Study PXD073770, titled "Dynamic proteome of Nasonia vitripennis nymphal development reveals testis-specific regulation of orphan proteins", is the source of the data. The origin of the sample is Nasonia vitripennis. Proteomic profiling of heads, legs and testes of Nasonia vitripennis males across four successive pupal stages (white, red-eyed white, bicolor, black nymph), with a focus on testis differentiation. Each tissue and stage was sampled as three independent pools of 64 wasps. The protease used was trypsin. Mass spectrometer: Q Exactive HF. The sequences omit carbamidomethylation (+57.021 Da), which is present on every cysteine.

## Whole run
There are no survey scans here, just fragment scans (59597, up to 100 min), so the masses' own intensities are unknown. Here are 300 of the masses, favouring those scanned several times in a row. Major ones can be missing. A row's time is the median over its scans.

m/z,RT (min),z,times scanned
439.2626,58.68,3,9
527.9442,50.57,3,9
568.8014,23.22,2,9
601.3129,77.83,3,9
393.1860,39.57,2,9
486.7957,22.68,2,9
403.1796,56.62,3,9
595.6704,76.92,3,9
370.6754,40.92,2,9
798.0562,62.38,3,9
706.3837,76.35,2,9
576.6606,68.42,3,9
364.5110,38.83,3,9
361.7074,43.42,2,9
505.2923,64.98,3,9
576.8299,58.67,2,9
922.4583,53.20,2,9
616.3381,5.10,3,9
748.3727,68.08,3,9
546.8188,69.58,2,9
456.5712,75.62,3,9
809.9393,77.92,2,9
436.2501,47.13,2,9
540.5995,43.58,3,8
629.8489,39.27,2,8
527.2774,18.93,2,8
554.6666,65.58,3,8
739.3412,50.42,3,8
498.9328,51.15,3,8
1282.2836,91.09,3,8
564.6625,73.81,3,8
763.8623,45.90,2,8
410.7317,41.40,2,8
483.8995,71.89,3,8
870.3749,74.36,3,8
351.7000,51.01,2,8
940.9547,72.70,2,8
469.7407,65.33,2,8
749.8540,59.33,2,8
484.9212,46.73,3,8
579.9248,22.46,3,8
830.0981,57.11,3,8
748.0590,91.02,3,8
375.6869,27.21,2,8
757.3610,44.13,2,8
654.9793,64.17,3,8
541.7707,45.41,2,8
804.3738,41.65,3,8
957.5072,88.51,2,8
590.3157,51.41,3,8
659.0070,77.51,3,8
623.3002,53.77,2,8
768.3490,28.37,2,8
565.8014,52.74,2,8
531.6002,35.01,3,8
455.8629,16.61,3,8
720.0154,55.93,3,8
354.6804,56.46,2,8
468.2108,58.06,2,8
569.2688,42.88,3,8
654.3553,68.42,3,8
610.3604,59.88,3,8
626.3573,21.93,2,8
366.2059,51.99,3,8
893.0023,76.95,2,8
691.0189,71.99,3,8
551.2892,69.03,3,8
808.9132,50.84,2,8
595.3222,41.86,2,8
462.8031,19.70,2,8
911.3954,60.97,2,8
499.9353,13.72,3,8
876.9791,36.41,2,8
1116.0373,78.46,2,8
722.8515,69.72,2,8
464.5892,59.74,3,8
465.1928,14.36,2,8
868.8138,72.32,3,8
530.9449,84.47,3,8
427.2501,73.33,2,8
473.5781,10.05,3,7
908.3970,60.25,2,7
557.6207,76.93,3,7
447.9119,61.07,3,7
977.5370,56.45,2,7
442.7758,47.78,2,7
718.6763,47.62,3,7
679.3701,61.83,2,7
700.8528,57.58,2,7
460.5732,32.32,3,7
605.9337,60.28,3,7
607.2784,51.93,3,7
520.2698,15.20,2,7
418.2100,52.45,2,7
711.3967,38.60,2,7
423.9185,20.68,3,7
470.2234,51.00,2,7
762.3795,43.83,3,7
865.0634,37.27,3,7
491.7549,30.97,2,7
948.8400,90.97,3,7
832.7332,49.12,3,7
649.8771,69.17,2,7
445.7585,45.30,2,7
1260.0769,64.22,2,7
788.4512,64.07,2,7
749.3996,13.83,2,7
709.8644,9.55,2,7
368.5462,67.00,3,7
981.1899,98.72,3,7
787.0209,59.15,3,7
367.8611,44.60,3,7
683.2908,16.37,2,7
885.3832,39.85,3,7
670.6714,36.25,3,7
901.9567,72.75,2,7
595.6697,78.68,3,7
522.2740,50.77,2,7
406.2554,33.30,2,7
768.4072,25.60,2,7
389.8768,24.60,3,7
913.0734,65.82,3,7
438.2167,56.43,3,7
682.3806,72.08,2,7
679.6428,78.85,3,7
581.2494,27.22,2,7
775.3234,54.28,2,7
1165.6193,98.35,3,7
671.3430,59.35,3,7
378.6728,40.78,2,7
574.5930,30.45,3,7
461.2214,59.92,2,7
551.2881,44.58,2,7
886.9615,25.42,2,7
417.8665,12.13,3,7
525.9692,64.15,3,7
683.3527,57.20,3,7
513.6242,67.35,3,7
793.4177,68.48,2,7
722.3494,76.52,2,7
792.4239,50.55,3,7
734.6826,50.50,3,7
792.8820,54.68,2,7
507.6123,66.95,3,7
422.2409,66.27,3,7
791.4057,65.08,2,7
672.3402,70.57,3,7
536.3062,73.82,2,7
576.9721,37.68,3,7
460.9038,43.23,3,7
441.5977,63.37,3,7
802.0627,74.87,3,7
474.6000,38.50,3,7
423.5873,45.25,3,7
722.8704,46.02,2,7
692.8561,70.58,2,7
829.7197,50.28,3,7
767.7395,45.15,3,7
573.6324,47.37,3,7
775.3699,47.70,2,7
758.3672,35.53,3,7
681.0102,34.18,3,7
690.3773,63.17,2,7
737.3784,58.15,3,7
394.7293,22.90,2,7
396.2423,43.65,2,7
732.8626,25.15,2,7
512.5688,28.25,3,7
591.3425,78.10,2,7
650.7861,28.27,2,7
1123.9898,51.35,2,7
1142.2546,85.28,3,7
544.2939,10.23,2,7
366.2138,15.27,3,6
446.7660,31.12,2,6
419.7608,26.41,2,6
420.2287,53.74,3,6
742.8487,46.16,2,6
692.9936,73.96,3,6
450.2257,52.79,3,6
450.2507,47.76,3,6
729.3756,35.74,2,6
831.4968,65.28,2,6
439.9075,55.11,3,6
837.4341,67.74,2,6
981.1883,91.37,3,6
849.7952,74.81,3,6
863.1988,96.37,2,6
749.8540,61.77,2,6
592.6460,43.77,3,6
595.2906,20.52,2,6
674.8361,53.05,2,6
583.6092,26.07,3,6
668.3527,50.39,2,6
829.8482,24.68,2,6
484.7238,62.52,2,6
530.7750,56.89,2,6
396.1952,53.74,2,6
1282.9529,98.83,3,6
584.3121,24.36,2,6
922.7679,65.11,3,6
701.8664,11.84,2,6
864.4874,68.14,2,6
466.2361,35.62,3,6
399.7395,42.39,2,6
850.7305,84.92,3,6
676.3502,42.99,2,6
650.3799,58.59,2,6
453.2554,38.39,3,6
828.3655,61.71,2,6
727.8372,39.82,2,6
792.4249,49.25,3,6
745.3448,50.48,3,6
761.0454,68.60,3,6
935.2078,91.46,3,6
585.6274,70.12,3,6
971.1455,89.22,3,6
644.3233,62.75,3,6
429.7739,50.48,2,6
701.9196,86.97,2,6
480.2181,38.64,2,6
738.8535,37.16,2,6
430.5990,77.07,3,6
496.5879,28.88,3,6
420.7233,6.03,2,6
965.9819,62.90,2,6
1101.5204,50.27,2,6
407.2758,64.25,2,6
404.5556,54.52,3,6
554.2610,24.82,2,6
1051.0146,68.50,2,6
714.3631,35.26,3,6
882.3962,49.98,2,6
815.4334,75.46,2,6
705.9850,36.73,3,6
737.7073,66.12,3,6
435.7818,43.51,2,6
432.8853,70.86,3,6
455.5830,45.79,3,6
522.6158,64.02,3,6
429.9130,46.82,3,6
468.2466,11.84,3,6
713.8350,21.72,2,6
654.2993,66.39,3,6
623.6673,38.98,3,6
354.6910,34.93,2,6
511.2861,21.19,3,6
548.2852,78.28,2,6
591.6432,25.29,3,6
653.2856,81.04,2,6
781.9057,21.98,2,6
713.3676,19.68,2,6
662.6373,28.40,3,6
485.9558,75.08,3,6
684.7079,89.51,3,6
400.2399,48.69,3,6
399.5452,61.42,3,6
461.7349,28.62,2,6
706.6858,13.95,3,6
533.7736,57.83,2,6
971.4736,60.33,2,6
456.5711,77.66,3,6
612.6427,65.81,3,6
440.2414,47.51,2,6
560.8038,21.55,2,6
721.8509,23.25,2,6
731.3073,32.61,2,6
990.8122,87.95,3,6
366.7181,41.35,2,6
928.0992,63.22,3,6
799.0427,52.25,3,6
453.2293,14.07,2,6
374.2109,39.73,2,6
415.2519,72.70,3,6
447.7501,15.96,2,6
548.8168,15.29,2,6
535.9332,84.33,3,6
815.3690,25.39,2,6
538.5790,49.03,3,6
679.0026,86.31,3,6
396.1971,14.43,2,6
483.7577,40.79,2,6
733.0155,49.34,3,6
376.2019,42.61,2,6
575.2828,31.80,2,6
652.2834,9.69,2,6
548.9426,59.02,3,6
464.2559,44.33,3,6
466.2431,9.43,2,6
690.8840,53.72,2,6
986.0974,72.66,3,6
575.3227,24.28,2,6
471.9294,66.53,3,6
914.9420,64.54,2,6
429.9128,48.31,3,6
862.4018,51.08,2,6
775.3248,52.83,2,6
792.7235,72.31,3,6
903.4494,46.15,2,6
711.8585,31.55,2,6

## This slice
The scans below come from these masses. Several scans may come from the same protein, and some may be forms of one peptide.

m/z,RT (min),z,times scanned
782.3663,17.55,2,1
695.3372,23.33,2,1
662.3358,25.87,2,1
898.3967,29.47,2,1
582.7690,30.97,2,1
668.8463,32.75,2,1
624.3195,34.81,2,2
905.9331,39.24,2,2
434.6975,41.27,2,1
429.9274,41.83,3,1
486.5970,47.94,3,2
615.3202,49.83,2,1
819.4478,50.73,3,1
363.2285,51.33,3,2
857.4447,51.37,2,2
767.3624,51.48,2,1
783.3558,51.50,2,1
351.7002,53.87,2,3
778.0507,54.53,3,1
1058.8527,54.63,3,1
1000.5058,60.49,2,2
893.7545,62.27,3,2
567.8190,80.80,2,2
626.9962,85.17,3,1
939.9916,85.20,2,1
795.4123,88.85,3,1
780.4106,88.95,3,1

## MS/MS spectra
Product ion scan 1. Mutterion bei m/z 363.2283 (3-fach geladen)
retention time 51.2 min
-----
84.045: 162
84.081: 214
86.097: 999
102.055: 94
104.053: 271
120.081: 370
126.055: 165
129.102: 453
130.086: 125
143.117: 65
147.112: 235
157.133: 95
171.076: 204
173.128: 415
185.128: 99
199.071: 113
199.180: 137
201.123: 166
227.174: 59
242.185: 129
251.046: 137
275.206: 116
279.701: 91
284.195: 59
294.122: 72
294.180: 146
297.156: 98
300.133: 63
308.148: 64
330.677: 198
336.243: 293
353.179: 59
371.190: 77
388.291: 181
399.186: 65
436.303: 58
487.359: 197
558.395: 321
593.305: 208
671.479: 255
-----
Call: ESSILAVLKK
Conf.: firm, 99%
From: AP-2 complex subunit alpha (A0A7M7Q9L9)
Fragment ions:
84.045 imm. E-H2O
84.081 imm. K-NH3
86.097 imm. L/I
102.055 a1
129.102 y1-H2O
130.086 y1-NH3
147.112 y1
157.133 internal LA-CO
173.128 internal SI-CO
185.128 internal LA
199.071 b2-H2O
199.180 internal IL-CO
201.123 internal SI
227.174 internal IL
242.185 internal LK
275.206 y2
279.701 y5 2+
284.195 internal LAV
336.243 y6 2+
388.291 y3
399.186 b4-H2O
436.303 y8 2+
487.359 y4
558.395 y5
671.479 y6

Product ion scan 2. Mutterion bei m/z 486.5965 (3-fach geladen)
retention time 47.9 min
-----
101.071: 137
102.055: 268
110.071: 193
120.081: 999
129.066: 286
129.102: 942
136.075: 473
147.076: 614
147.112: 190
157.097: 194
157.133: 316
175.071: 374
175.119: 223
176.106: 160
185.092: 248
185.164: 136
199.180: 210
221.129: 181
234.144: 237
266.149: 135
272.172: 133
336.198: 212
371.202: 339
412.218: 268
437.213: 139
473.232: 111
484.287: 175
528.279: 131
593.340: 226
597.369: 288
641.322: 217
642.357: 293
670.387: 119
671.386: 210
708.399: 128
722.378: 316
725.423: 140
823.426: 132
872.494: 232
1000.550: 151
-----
Call: SSPSVQFQLLHSK
Conf.: firm, 99%
From: AP-2 complex subunit alpha (A0A7M7Q9L9)
Fragment ions:
101.071 imm. Q
110.071 imm. H
120.081 imm. F
129.102 y1-H2O
147.076 a2
147.112 y1
157.097 internal SP-CO
175.071 b2
185.092 internal SP
234.144 y2
371.202 y3
412.218 internal PSVQ
484.287 y4
597.369 y5
642.357 y11 2+
708.399 y6-NH3
725.423 y6
872.494 y7
1000.550 y8

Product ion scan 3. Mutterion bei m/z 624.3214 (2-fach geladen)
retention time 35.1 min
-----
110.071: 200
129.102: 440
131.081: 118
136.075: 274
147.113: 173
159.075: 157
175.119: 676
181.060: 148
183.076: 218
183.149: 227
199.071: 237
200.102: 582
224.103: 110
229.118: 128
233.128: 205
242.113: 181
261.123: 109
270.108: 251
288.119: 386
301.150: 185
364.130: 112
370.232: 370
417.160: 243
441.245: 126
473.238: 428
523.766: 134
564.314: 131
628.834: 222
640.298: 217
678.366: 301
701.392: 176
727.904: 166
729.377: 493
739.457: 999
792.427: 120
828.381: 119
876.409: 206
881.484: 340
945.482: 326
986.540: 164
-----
Call: AQTPM[Oxidation]DLAQVR selected as M+2
Conf.: tentative, 60%
From: AP-2 complex subunit alpha (A0A7M7Q9L9), if the peptide is right
Fragment ions:
175.119 y1
183.076 b2-NH3
200.102 b2
301.150 b3
441.245 y8-CH4SO 2+
473.238 y8 2+
523.766 y9 2+
701.392 y6
881.484 y8-CH4SO
945.482 y8

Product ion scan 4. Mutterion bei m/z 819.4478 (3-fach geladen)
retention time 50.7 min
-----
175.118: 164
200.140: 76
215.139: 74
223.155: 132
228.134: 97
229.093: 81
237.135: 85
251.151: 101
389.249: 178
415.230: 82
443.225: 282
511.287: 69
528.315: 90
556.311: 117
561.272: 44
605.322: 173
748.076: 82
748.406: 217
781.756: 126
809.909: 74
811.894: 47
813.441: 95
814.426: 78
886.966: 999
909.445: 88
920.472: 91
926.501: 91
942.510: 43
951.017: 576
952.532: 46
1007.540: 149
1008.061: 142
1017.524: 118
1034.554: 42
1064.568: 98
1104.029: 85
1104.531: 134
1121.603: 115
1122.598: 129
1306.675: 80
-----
Call: ITNNIKPVQQFRPSIDTDTIR
Conf.: firm, 99%
From: Uncharacterized protein (A0A7M7LVB9)
Fragment ions:
175.118 y1
200.140 internal NI-CO
215.139 b2
228.134 internal NI
229.093 internal NN
389.249 y3
415.230 a4
443.225 b4
528.315 a5
556.311 b5
605.322 y5
781.756 y20 3+
813.441 prec-H2O 3+
886.966 y15 2+
920.472 y8
926.501 b16 2+
942.510 y16-NH3 2+
951.017 y16 2+
1007.540 y17 2+
1017.524 y9
1034.554 b18 2+
1064.568 y18 2+
1121.603 y19 2+

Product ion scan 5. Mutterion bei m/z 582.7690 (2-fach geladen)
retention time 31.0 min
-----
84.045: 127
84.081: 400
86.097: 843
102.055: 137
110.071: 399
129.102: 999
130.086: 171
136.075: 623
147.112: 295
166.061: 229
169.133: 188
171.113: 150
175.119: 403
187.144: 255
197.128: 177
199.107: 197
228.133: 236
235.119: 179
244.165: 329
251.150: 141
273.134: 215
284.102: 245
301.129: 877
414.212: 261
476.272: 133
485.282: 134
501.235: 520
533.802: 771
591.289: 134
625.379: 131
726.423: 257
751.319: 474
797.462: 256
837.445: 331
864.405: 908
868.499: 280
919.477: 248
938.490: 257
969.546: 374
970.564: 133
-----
Call: YHLCSPMTR
Conf.: firm, 99%
From: AP-2 complex subunit alpha (A0A7M7Q9L9)
Fragment ions:
86.097 imm. L/I
110.071 imm. H
136.075 imm. Y
175.119 y1
251.150 internal HL
273.134 a2
301.129 b2
414.212 b3
501.235 y8 2+
591.289 y5
751.319 y6
864.405 y7
Apparently also in the isolation window: VPTAATSHLLR [z=2] - b2 197.128, y5 625.379, y6 726.423, y7 797.462, y8 868.499, y9 969.546

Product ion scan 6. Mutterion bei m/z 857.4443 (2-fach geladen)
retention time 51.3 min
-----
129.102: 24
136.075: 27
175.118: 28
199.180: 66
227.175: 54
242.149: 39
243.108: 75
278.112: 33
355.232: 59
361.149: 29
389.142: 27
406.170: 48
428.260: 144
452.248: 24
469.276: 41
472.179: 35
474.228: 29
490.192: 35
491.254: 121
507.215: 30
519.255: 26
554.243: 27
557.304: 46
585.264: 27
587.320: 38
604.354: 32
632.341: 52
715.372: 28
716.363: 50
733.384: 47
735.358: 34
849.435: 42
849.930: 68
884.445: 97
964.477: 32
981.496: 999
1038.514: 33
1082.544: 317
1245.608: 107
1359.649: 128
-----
Call: LLQNYTPPTEEPGVR
Conf.: firm, 99%
From: AP-2 complex subunit alpha (A0A7M7Q9L9)
Fragment ions:
136.075 imm. Y
175.118 y1
199.180 a2
227.175 b2
242.149 internal LQ
243.108 internal QN
278.112 internal NY
355.232 b3
406.170 internal QNY
428.260 y4
452.248 b4-NH3
469.276 b4
491.254 y9 2+
507.215 internal QNYT
519.255 internal LQNY
554.243 internal PPTEE
557.304 y5
632.341 b5
715.372 b6-H2O
716.363 b6-NH3
733.384 b6
735.358 y13-H2O 2+
884.445 y8
964.477 y9-NH3
981.496 y9
1082.544 y10
1245.608 y11
1359.649 y12

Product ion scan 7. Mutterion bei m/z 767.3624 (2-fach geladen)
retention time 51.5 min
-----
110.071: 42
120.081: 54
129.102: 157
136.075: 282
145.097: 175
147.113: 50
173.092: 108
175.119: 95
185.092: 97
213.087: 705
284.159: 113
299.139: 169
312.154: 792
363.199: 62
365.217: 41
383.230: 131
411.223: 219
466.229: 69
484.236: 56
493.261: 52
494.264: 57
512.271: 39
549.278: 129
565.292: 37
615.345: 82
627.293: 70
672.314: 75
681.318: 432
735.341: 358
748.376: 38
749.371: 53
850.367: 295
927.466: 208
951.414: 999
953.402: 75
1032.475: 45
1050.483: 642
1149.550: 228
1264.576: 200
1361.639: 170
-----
Call: TAPDVVTDGEWTSR
Conf.: firm, 99%
From: AP-2 complex subunit alpha (A0A7M7Q9L9)
Fragment ions:
145.097 a2
173.092 b2
175.119 y1
185.092 internal PD-CO
213.087 internal PD
312.154 internal PDV
363.199 y3
411.223 internal PDVV
466.229 b5-H2O
484.236 b5
512.271 internal PDVVT
549.278 y4
565.292 b6-H2O
627.293 internal PDVVTD
672.314 y12-H2O 2+
681.318 y12 2+
735.341 y6
850.367 y7
951.414 y8
1032.475 y9-H2O
1050.483 y9
1149.550 y10
1264.576 y11
1361.639 y12

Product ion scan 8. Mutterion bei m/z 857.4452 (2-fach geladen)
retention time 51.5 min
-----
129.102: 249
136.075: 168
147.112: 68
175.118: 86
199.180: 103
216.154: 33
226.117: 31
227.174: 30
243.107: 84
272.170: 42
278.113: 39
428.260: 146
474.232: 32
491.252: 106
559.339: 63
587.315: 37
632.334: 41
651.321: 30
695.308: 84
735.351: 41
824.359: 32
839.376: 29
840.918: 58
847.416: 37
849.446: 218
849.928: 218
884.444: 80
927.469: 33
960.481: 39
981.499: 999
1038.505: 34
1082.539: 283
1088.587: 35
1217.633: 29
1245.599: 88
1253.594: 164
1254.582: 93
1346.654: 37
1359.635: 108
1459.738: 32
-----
The same precursor as scan 6 and at about the same time. Shared peaks include scan 6's y1, y4, y8, y9, y9 2+, y10, y11 and y12.
Call: LLQNYTPPTEEPGVR
Conf.: firm, 99%
From: AP-2 complex subunit alpha (A0A7M7Q9L9)
Fragment ions:
136.075 imm. Y
175.118 y1
199.180 a2
227.174 b2
243.107 internal QN
278.113 internal NY
428.260 y4
491.252 y9 2+
632.334 b5
735.351 y13-H2O 2+
884.444 y8
981.499 y9
1082.539 y10
1245.599 y11
1359.635 y12

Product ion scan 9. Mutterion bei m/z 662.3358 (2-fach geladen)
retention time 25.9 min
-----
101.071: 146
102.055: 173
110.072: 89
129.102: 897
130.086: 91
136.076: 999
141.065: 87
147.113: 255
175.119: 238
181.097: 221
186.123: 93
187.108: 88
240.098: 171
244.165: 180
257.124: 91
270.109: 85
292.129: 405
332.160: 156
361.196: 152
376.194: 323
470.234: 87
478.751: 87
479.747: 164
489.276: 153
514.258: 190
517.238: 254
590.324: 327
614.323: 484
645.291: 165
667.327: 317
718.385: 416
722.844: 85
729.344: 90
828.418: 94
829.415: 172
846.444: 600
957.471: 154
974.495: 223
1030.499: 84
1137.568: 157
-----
Call: VSYQQQTLSNR
Conf.: firm, 99%
From: Uncharacterized protein (A0A7M7LVB9)
Fragment ions:
101.071 imm. Q
136.076 imm. Y
175.119 y1
187.108 b2
257.124 internal QQ
292.129 internal YQ
332.160 b3-H2O
376.194 y3
478.751 y8-H2O 2+
489.276 y4
590.324 y5
718.385 y6
829.415 y7-NH3
846.444 y7
957.471 y8-NH3
974.495 y8
1137.568 y9

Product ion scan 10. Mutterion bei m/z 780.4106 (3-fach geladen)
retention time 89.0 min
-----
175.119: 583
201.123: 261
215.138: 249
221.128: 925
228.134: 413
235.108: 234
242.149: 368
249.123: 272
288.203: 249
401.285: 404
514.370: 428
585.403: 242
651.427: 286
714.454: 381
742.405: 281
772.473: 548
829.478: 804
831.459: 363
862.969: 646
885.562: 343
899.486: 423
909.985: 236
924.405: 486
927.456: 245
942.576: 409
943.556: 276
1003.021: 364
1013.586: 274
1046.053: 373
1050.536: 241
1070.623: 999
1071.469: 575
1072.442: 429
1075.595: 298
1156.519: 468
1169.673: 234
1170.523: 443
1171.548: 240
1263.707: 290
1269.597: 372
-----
Call: GDSELHDAVFVVGALDEAILLR
Conf.: firm, 99%
From: Disco-interacting protein 2 homolog A (A0A7M7H7J8)
Fragment ions:
175.119 y1
228.134 internal VGA
242.149 internal GAL
288.203 y2
401.285 y3
514.370 y4
585.403 y5
714.454 y6
829.478 y7
924.405 b9
942.576 y8
1013.586 y9
1070.623 y10
1071.469 b10
1075.595 y20-NH3 2+
1169.673 y11
1170.523 b11
1269.597 b12

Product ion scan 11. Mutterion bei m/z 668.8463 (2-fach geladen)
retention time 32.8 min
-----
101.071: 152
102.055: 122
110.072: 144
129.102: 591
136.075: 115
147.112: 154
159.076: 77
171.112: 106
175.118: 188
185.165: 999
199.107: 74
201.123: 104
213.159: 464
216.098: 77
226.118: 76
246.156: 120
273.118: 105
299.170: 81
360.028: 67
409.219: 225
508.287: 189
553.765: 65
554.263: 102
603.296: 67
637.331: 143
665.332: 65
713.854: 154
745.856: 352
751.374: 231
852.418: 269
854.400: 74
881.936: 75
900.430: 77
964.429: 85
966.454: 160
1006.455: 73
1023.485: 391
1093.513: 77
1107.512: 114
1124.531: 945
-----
Call: LVTGNTNEVYAR
Conf.: firm, 99%
From: Disco-interacting protein 2 homolog A (A0A7M7H7J8)
Fragment ions:
102.055 imm. E
136.075 imm. Y
159.076 internal TG
175.118 y1
185.165 a2
201.123 internal VT
213.159 b2
216.098 internal NT
246.156 y2
273.118 internal TGN
409.219 y3
508.287 y4
553.765 y10-H2O 2+
554.263 y10-NH3 2+
603.296 y11-H2O 2+
637.331 y5
751.374 y6
852.418 y7
966.454 y8
1006.455 y9-NH3
1023.485 y9
1107.512 y10-NH3
1124.531 y10

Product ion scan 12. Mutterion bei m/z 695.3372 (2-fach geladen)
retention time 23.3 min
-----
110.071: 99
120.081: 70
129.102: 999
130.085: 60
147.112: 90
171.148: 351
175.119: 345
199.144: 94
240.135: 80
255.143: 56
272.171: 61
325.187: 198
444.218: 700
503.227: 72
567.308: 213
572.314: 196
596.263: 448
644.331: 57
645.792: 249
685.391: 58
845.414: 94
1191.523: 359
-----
Call: VVGECCLKPGDR
Conf.: firm, 99%
From: Disco-interacting protein 2 homolog A (A0A7M7H7J8)
Fragment ions:
171.148 a2
175.119 y1
199.144 b2
444.218 y4
503.227 y8 2+
572.314 y5
596.263 y10 2+
645.792 y11 2+
685.391 y6
845.414 y7
1191.523 y10

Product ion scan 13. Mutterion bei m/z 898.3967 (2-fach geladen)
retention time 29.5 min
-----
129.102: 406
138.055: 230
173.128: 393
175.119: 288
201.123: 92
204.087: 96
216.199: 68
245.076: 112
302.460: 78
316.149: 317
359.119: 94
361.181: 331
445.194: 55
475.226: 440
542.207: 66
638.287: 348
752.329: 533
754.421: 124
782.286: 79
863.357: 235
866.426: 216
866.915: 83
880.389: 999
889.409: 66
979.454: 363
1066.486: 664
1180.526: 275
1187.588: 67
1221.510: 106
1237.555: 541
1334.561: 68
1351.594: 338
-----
Call: SLDENGNSVQNYNGER
Conf.: firm, 99%
From: Uncharacterized protein (A0A7M7LVB9)
Fragment ions:
173.128 a2
175.119 y1
201.123 b2
245.076 internal DE
316.149 b3
359.119 internal DEN
361.181 y3
445.194 b4
475.226 y4
542.207 b5-NH3
638.287 y5
752.329 y6
863.357 y7-NH3
880.389 y7
979.454 y8
1066.486 y9
1180.526 y10
1237.555 y11
1334.561 y12-NH3
1351.594 y12

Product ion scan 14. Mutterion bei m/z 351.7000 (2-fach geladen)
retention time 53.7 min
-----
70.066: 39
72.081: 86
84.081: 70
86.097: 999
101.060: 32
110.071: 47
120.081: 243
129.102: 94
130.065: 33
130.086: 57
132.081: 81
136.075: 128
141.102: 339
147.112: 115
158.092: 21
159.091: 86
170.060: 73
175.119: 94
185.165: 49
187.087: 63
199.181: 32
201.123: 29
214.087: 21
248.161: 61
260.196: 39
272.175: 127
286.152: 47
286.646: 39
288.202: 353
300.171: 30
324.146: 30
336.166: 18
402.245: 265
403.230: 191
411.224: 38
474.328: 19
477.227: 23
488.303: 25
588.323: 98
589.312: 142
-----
Call: no confident match

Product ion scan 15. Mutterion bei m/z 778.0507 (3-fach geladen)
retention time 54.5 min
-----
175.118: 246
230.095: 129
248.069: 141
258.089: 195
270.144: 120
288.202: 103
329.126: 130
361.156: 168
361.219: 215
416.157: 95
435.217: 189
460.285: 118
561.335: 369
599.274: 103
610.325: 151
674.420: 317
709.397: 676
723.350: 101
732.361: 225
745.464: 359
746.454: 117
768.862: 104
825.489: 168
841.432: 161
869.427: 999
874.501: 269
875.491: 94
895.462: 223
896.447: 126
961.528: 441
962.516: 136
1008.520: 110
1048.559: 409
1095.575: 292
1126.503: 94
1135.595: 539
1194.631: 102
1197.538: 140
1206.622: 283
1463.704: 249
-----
Call: GLRPDAVCPCASSSEALTVSVR
Conf.: firm, 99%
From: Disco-interacting protein 2 homolog A (A0A7M7H7J8)
Fragment ions:
175.118 y1
230.095 internal CP-CO
258.089 internal CP
329.126 internal PCA
361.219 y3
416.157 internal PCAS
435.217 b8 2+
460.285 y4
561.335 y5
599.274 b11 2+
610.325 b6
674.420 y6
709.397 b7
723.350 y14-H2O 2+
732.361 y14 2+
745.464 y7
841.432 a8
869.427 b8
874.501 y8
961.528 y9
1048.559 y10
1126.503 b10
1135.595 y11
1197.538 b11
1206.622 y12
1463.704 y14

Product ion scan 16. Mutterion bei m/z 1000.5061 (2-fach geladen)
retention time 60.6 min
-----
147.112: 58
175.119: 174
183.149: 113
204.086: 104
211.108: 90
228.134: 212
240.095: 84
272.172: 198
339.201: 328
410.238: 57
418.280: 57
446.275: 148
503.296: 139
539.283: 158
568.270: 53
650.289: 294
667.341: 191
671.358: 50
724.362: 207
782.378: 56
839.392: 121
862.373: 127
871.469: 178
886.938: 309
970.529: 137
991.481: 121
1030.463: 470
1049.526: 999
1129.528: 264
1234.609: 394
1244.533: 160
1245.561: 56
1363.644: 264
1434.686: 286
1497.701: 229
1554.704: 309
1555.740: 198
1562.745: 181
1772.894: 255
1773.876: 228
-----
Call: VQPLQAEGQPLGDVEYTR
Conf.: firm, 99%
From: Disco-interacting protein 2 homolog A (A0A7M7H7J8)
Fragment ions:
175.119 y1
211.108 b2-NH3
228.134 b2
339.201 internal QPL
410.238 internal PLQA
539.283 internal PLQAE
568.270 y4
667.341 y5
782.378 y6
839.392 y7
886.938 y16 2+
1049.526 y9
1234.609 y11
1363.644 y12
1434.686 y13
1562.745 y14
1772.894 y16

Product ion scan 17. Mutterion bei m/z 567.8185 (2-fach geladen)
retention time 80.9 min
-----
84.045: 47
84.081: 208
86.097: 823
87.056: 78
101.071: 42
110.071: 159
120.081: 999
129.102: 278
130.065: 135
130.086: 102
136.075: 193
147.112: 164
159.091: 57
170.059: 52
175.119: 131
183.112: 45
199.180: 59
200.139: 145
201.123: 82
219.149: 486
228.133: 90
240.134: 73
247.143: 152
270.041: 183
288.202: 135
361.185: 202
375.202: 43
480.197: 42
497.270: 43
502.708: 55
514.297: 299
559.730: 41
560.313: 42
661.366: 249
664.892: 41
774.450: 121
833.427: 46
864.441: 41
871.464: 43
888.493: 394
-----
Call: FVNLFPEIR
Conf.: firm, 99%
From: AP-2 complex subunit alpha (A0A7M7Q9L9)
Fragment ions:
84.045 imm. E-H2O
86.097 imm. L/I
87.056 imm. N
120.081 imm. F
175.119 y1
200.139 internal NL-CO
219.149 a2
228.133 internal NL
247.143 b2
288.202 y2
361.185 b3
375.202 internal NLF
497.270 y4-NH3
514.297 y4
661.366 y5
774.450 y6
871.464 y7-NH3
888.493 y7

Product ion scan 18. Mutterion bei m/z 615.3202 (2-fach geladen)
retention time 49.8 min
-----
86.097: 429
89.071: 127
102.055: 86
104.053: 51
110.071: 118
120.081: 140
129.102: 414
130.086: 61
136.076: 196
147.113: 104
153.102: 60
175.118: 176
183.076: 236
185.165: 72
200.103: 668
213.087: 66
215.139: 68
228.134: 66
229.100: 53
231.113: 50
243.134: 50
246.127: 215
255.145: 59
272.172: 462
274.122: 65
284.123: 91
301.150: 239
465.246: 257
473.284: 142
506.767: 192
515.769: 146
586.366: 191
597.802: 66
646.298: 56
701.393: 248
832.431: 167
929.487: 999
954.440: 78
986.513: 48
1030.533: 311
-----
Call: AQTPMDLAQVR
Conf.: firm, 99%
From: AP-2 complex subunit alpha (A0A7M7Q9L9)
Fragment ions:
86.097 imm. L/I
104.053 imm. M
175.118 y1
183.076 b2-NH3
200.103 b2
228.134 internal QV
229.100 internal PM
284.123 b3-NH3
301.150 b3
465.246 y8 2+
473.284 y4
506.767 y9-H2O 2+
515.769 y9 2+
586.366 y5
701.393 y6
832.431 y7
929.487 y8
1030.533 y9

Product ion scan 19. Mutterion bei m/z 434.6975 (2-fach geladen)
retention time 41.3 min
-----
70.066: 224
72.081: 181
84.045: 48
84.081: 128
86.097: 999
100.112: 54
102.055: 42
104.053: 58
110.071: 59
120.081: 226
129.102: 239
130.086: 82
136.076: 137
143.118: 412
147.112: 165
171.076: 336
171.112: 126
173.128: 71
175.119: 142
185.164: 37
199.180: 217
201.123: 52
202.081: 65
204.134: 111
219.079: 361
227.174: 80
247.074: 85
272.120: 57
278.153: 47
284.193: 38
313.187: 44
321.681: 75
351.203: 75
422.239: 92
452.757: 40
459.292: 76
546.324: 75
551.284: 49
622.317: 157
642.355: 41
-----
Call: DMAEAFGK
Conf.: firm, 99%
From: AP-2 complex subunit alpha (A0A7M7Q9L9)
Fragment ions:
84.045 imm. E-H2O
84.081 imm. K-NH3
102.055 imm. E
104.053 imm. M
120.081 imm. F
129.102 y1-H2O
130.086 y1-NH3
147.112 y1
204.134 y2
219.079 a2
247.074 b2
351.203 y3
422.239 y4
551.284 y5
622.317 y6

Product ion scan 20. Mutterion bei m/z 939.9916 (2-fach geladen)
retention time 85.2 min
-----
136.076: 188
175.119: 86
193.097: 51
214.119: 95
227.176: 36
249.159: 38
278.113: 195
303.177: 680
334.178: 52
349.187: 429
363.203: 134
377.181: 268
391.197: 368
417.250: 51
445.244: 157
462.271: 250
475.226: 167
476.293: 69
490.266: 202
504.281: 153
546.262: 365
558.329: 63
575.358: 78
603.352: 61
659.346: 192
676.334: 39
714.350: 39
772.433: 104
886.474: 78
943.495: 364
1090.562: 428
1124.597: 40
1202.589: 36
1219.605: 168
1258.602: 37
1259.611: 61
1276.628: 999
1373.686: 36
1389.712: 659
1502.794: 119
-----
Call: VGGYILGEFGNLIAGDQR
Conf.: firm, 99%
From: AP-2 complex subunit alpha (A0A7M7Q9L9)
Fragment ions:
136.076 imm. Y
175.119 y1
214.119 b3
227.176 internal IL
278.113 internal GGY
303.177 y2
334.178 internal GYI
349.187 a4
377.181 b4
391.197 internal GGYI
462.271 a5
475.226 y4
490.266 b5
546.262 y5
575.358 a6
603.352 b6
659.346 y6
772.433 y7
886.474 y8
943.495 y9
1090.562 y10
1202.589 y11-NH3
1219.605 y11
1259.611 y12-NH3
1276.628 y12
1389.712 y13
1502.794 y14

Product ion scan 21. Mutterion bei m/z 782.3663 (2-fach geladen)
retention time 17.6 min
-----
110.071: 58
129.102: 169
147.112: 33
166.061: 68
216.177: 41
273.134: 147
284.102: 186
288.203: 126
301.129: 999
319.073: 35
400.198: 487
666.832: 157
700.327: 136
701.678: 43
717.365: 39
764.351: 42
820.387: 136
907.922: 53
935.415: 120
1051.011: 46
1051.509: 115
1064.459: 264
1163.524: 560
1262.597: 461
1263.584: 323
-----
Call: YHVVEDNNTGTTGR selected as M+1
Conf.: good, 90%
From: Disco-interacting protein 2 homolog A (A0A7M7H7J8)
Fragment ions:
110.071 imm. H
273.134 a2
301.129 b2
400.198 b3
700.327 y13 2+
820.387 y8
935.415 y9
1064.459 y10
1163.524 y11
1262.597 y12

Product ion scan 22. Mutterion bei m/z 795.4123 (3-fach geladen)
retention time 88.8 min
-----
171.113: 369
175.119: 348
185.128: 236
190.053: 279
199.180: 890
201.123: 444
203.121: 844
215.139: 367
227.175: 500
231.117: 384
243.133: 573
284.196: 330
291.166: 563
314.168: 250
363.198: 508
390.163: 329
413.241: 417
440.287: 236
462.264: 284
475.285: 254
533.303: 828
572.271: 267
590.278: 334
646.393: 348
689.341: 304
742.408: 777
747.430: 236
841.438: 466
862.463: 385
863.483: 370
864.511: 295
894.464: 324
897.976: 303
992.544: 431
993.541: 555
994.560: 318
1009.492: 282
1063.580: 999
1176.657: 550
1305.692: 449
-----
Call: MVMDLLSDELENGVHALSIVAK
Conf.: tentative, 60%
From: BolA-like protein DDB_G0274169 (A0A7M7G705), if the peptide is right
Fragment ions:
201.123 y2-NH3
203.121 a2
231.117 b2
590.278 b5
841.438 y16 2+
897.976 y17 2+
Apparently also in the isolation window: LIPYETVVSELEM[Oxidation]DTIAVSTR [z=3] - y1 175.119, b2 227.175, y3 363.198, y4 462.264, y5 533.303, y8 862.463, y9 1009.492

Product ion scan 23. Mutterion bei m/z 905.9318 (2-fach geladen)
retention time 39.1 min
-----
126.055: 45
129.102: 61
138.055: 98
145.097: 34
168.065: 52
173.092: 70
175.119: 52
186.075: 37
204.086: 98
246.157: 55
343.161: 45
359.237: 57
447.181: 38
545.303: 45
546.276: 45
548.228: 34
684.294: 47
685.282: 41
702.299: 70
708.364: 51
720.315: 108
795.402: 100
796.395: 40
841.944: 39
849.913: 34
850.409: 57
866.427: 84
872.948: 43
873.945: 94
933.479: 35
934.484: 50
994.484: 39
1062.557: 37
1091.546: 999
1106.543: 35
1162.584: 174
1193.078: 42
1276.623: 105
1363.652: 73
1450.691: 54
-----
Call: TATSSSNAPQASYADIAR
Conf.: firm, 99%
From: Uncharacterized protein (A0A7M7LVB9)
Fragment ions:
145.097 a2
173.092 b2
175.119 y1
246.157 y2
343.161 b4-H2O
359.237 y3
545.303 y5
546.276 y10 2+
702.299 b8-H2O
708.364 y6
720.315 b8
795.402 y7
866.427 y8
994.484 y9
1091.546 y10
1162.584 y11
1276.623 y12
1363.652 y13
1450.691 y14

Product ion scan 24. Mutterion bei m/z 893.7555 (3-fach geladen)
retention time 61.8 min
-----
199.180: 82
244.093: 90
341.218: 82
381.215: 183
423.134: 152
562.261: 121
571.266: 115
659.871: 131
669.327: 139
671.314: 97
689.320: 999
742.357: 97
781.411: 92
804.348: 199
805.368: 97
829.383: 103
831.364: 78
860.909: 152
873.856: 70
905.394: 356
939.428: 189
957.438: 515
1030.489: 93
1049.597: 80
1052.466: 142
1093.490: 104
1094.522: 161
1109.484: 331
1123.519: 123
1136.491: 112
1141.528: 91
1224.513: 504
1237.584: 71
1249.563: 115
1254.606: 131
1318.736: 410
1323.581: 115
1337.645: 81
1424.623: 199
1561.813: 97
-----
Call: VGETFHASQPSITVDGFTDPSNSER selected as M+1
Conf.: good, 90%
Fragment ions:
562.261 b11-H2O 2+
571.266 b11 2+
669.327 b13-H2O 2+
671.314 b6
689.320 y6
742.357 b7
804.348 y7
829.383 b8
905.394 y8
939.428 b9-H2O
957.438 b9
1052.466 y9
1109.484 y10
1123.519 b11-H2O
1141.528 b11
1224.513 y11
1237.584 b12-NH3
1254.606 b12
1323.581 y12
1337.645 b13-H2O
1424.623 y13

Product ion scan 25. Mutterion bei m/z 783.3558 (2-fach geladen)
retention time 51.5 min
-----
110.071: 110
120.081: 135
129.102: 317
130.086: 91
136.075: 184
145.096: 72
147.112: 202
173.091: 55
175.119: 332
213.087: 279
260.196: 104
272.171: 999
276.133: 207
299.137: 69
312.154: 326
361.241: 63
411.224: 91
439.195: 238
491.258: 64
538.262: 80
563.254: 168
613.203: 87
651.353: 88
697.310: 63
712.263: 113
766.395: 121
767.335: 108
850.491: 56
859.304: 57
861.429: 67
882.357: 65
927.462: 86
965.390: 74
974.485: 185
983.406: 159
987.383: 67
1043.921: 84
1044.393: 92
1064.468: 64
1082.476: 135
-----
Call: TAPDVVTDGEW[Dioxidation]TSR
Conf.: speculative, 35%
From: AP-2 complex subunit alpha (A0A7M7Q9L9), if the peptide is right
Fragment ions:
145.096 a2
173.091 b2
175.119 y1
312.154 internal PDV
411.224 internal PDVV
563.254 y4-H2O
697.310 y12 2+
767.335 y6
882.357 y7
965.390 y8-H2O
983.406 y8
1064.468 y9-H2O
1082.476 y9

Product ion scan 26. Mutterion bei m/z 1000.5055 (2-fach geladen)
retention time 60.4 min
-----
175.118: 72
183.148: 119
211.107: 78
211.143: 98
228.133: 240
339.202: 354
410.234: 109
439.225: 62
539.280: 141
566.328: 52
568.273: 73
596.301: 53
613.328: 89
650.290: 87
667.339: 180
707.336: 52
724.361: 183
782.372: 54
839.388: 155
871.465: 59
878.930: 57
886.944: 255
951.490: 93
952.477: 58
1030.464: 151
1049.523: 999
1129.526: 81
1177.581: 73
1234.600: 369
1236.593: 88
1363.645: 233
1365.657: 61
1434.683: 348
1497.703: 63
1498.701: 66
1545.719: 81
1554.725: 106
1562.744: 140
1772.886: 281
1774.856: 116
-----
Same precursor as scan 16 and at about the same time. The peaks in common include that scan's y7, y9, y11, y12, y13, y14, y16 and y16 2+.
Call: VQPLQAEGQPLGDVEYTR
Conf.: firm, 99%
From: Disco-interacting protein 2 homolog A (A0A7M7H7J8)
Fragment ions:
175.118 y1
183.148 internal PL-CO
211.107 b2-NH3
211.143 internal PL
228.133 b2
339.202 internal QPL
439.225 y3
539.280 internal PLQAE
566.328 b5
568.273 y4
596.301 internal PLQAEG
667.339 y5
782.372 y6
839.388 y7
886.944 y16 2+
951.490 b9
952.477 y8
1049.523 y9
1177.581 y10
1234.600 y11
1363.645 y12
1434.683 y13
1545.719 y14-NH3
1562.744 y14
1772.886 y16

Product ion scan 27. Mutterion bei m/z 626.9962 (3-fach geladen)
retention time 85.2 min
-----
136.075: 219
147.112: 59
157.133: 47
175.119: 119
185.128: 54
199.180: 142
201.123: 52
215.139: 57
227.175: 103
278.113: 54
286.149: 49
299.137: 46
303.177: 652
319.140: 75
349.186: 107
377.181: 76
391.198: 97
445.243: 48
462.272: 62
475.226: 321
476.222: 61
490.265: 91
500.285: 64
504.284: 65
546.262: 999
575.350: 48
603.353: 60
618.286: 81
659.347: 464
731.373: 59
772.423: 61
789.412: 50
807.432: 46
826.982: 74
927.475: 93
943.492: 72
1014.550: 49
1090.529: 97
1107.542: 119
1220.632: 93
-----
The same neutral mass as scan 20, at another charge and at about the same time. Shared peaks include scan 20's b6, y1, y2, y4, y5, y6, y7 and y9.
Call: VGGYILGEFGNLIAGDQR
Conf.: firm, 99%
From: AP-2 complex subunit alpha (A0A7M7Q9L9)
Fragment ions:
136.075 imm. Y
157.133 internal IA-CO
175.119 y1
185.128 internal IA
199.180 internal IL-CO
227.175 internal IL
278.113 internal GGY
286.149 y2-NH3
303.177 y2
319.140 internal FGN
349.186 a4
377.181 b4
391.198 internal GGYI
462.272 a5
475.226 y4
490.265 b5
546.262 y5
575.350 a6
603.353 b6
659.347 y6
772.423 y7
789.412 b8
943.492 y9
1107.542 b11
1220.632 b12

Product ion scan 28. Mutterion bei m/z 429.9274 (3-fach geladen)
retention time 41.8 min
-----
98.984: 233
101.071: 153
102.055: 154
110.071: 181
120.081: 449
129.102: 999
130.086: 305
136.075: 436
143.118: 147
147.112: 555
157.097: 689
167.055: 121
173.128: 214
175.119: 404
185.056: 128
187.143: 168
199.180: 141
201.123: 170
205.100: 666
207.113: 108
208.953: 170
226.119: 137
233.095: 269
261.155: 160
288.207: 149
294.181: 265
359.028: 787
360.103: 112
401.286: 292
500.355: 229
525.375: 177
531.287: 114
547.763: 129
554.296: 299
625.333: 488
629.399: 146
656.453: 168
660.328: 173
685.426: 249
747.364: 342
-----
Call: ITM[Oxidation]KLPLTINK
Conf.: good, 90%
From: AP-2 complex subunit alpha (A0A7M7Q9L9)
Fragment ions:
129.102 y1-H2O
130.086 y1-NH3
147.112 y1
187.143 a2
261.155 y2
685.426 y6
Apparently also in the isolation window: DDEVLIR [z=2] - y1 175.119, b3 360.103, y3 401.286, y4 500.355, y5 629.399

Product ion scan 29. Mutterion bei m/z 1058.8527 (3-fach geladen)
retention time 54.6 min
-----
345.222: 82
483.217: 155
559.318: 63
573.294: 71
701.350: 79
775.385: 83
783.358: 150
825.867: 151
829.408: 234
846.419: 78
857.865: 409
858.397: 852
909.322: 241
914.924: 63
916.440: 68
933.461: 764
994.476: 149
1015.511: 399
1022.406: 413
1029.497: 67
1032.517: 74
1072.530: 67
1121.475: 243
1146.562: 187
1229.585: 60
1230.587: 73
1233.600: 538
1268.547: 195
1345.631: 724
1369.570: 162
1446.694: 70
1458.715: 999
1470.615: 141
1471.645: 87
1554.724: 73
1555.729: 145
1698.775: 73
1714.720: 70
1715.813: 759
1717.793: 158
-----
Call: RTESVQQSVGGTDIPGDNVSNVSASEVDVAR selected as M+1
Conf.: firm, 99%
From: Disco-interacting protein 2 homolog A (A0A7M7H7J8)
Fragment ions:
345.222 y3
483.217 internal PGDNV
559.318 y5
573.294 b5
701.350 b6
775.385 y7
829.408 b7
846.419 y8
858.397 y17 2+
916.440 b8
933.461 y9
1015.511 b9
1032.517 y10
1072.530 b10
1146.562 y11
1230.587 b12
1233.600 y12
1345.631 b13
1446.694 y14
1458.715 b14
1555.729 b15
1698.775 y17-NH3
1715.813 y17

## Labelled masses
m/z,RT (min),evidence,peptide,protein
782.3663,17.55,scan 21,YHVVEDNNTGTTGR selected as M+1,Disco-interacting protein 2 homolog A (A0A7M7H7J8)
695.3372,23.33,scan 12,VVGECCLKPGDR,Disco-interacting protein 2 homolog A (A0A7M7H7J8)
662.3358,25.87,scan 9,VSYQQQTLSNR,Uncharacterized protein (A0A7M7LVB9)
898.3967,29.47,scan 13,SLDENGNSVQNYNGER,Uncharacterized protein (A0A7M7LVB9)
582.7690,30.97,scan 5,YHLCSPMTR,AP-2 complex subunit alpha (A0A7M7Q9L9)
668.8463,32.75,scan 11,LVTGNTNEVYAR,Disco-interacting protein 2 homolog A (A0A7M7H7J8)
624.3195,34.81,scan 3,AQTPM[Oxidation]DLAQVR selected as M+2 (uncertain),"AP-2 complex subunit alpha (A0A7M7Q9L9), if the peptide is right"
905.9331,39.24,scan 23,TATSSSNAPQASYADIAR,Uncharacterized protein (A0A7M7LVB9)
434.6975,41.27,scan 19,DMAEAFGK,AP-2 complex subunit alpha (A0A7M7Q9L9)
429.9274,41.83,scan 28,ITM[Oxidation]KLPLTINK,AP-2 complex subunit alpha (A0A7M7Q9L9)
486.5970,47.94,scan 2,SSPSVQFQLLHSK,AP-2 complex subunit alpha (A0A7M7Q9L9)
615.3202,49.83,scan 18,AQTPMDLAQVR,AP-2 complex subunit alpha (A0A7M7Q9L9)
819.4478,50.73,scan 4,ITNNIKPVQQFRPSIDTDTIR,Uncharacterized protein (A0A7M7LVB9)
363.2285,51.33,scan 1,ESSILAVLKK,AP-2 complex subunit alpha (A0A7M7Q9L9)
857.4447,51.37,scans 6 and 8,LLQNYTPPTEEPGVR,AP-2 complex subunit alpha (A0A7M7Q9L9)
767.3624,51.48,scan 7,TAPDVVTDGEWTSR,AP-2 complex subunit alpha (A0A7M7Q9L9)
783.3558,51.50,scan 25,TAPDVVTDGEW[Dioxidation]TSR (only a guess),"AP-2 complex subunit alpha (A0A7M7Q9L9), if the peptide is right"
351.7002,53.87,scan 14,unknown,-
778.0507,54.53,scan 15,GLRPDAVCPCASSSEALTVSVR,Disco-interacting protein 2 homolog A (A0A7M7H7J8)
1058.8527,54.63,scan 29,RTESVQQSVGGTDIPGDNVSNVSASEVDVAR selected as M+1,Disco-interacting protein 2 homolog A (A0A7M7H7J8)
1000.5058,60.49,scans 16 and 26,VQPLQAEGQPLGDVEYTR,Disco-interacting protein 2 homolog A (A0A7M7H7J8)
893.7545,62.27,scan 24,VGETFHASQPSITVDGFTDPSNSER selected as M+1,-
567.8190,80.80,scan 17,FVNLFPEIR,AP-2 complex subunit alpha (A0A7M7Q9L9)
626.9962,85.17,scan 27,VGGYILGEFGNLIAGDQR,AP-2 complex subunit alpha (A0A7M7Q9L9)
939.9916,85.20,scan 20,VGGYILGEFGNLIAGDQR,AP-2 complex subunit alpha (A0A7M7Q9L9)
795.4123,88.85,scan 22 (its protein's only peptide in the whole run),MVMDLLSDELENGVHALSIVAK (uncertain),"BolA-like protein DDB_G0274169 (A0A7M7G705), if the peptide is right (rests on one peptide)"
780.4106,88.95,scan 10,GDSELHDAVFVVGALDEAILLR,Disco-interacting protein 2 homolog A (A0A7M7H7J8)

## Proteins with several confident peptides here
- Scans 1, 2, 5, 6, 7, 8, 17, 18, 19, 20, 27 and 28: 10 peptides of AP-2 complex subunit alpha (A0A7M7Q9L9). These scans cover residues 141-148, 177-190, 263-277, 499-538, 548-556, 609-618, 814-824 and 857-867 of its 939 residues. Scans 3 and 25 may belong here too.
- Scans 4, 9, 13 and 23: 4 peptides of Uncharacterized protein (A0A7M7LVB9). These scans cover residues 507-522, 791-808, 1071-1091 and 1116-1126 of its 1372 residues.
- Scans 10, 11, 12, 15, 16, 21, 26 and 29: 7 peptides of Disco-interacting protein 2 homolog A (A0A7M7H7J8). These scans cover residues 981-994, 1118-1129, 1386-1407, 1501-1518, 2154-2165 and 2174-2226 of its 2332 residues.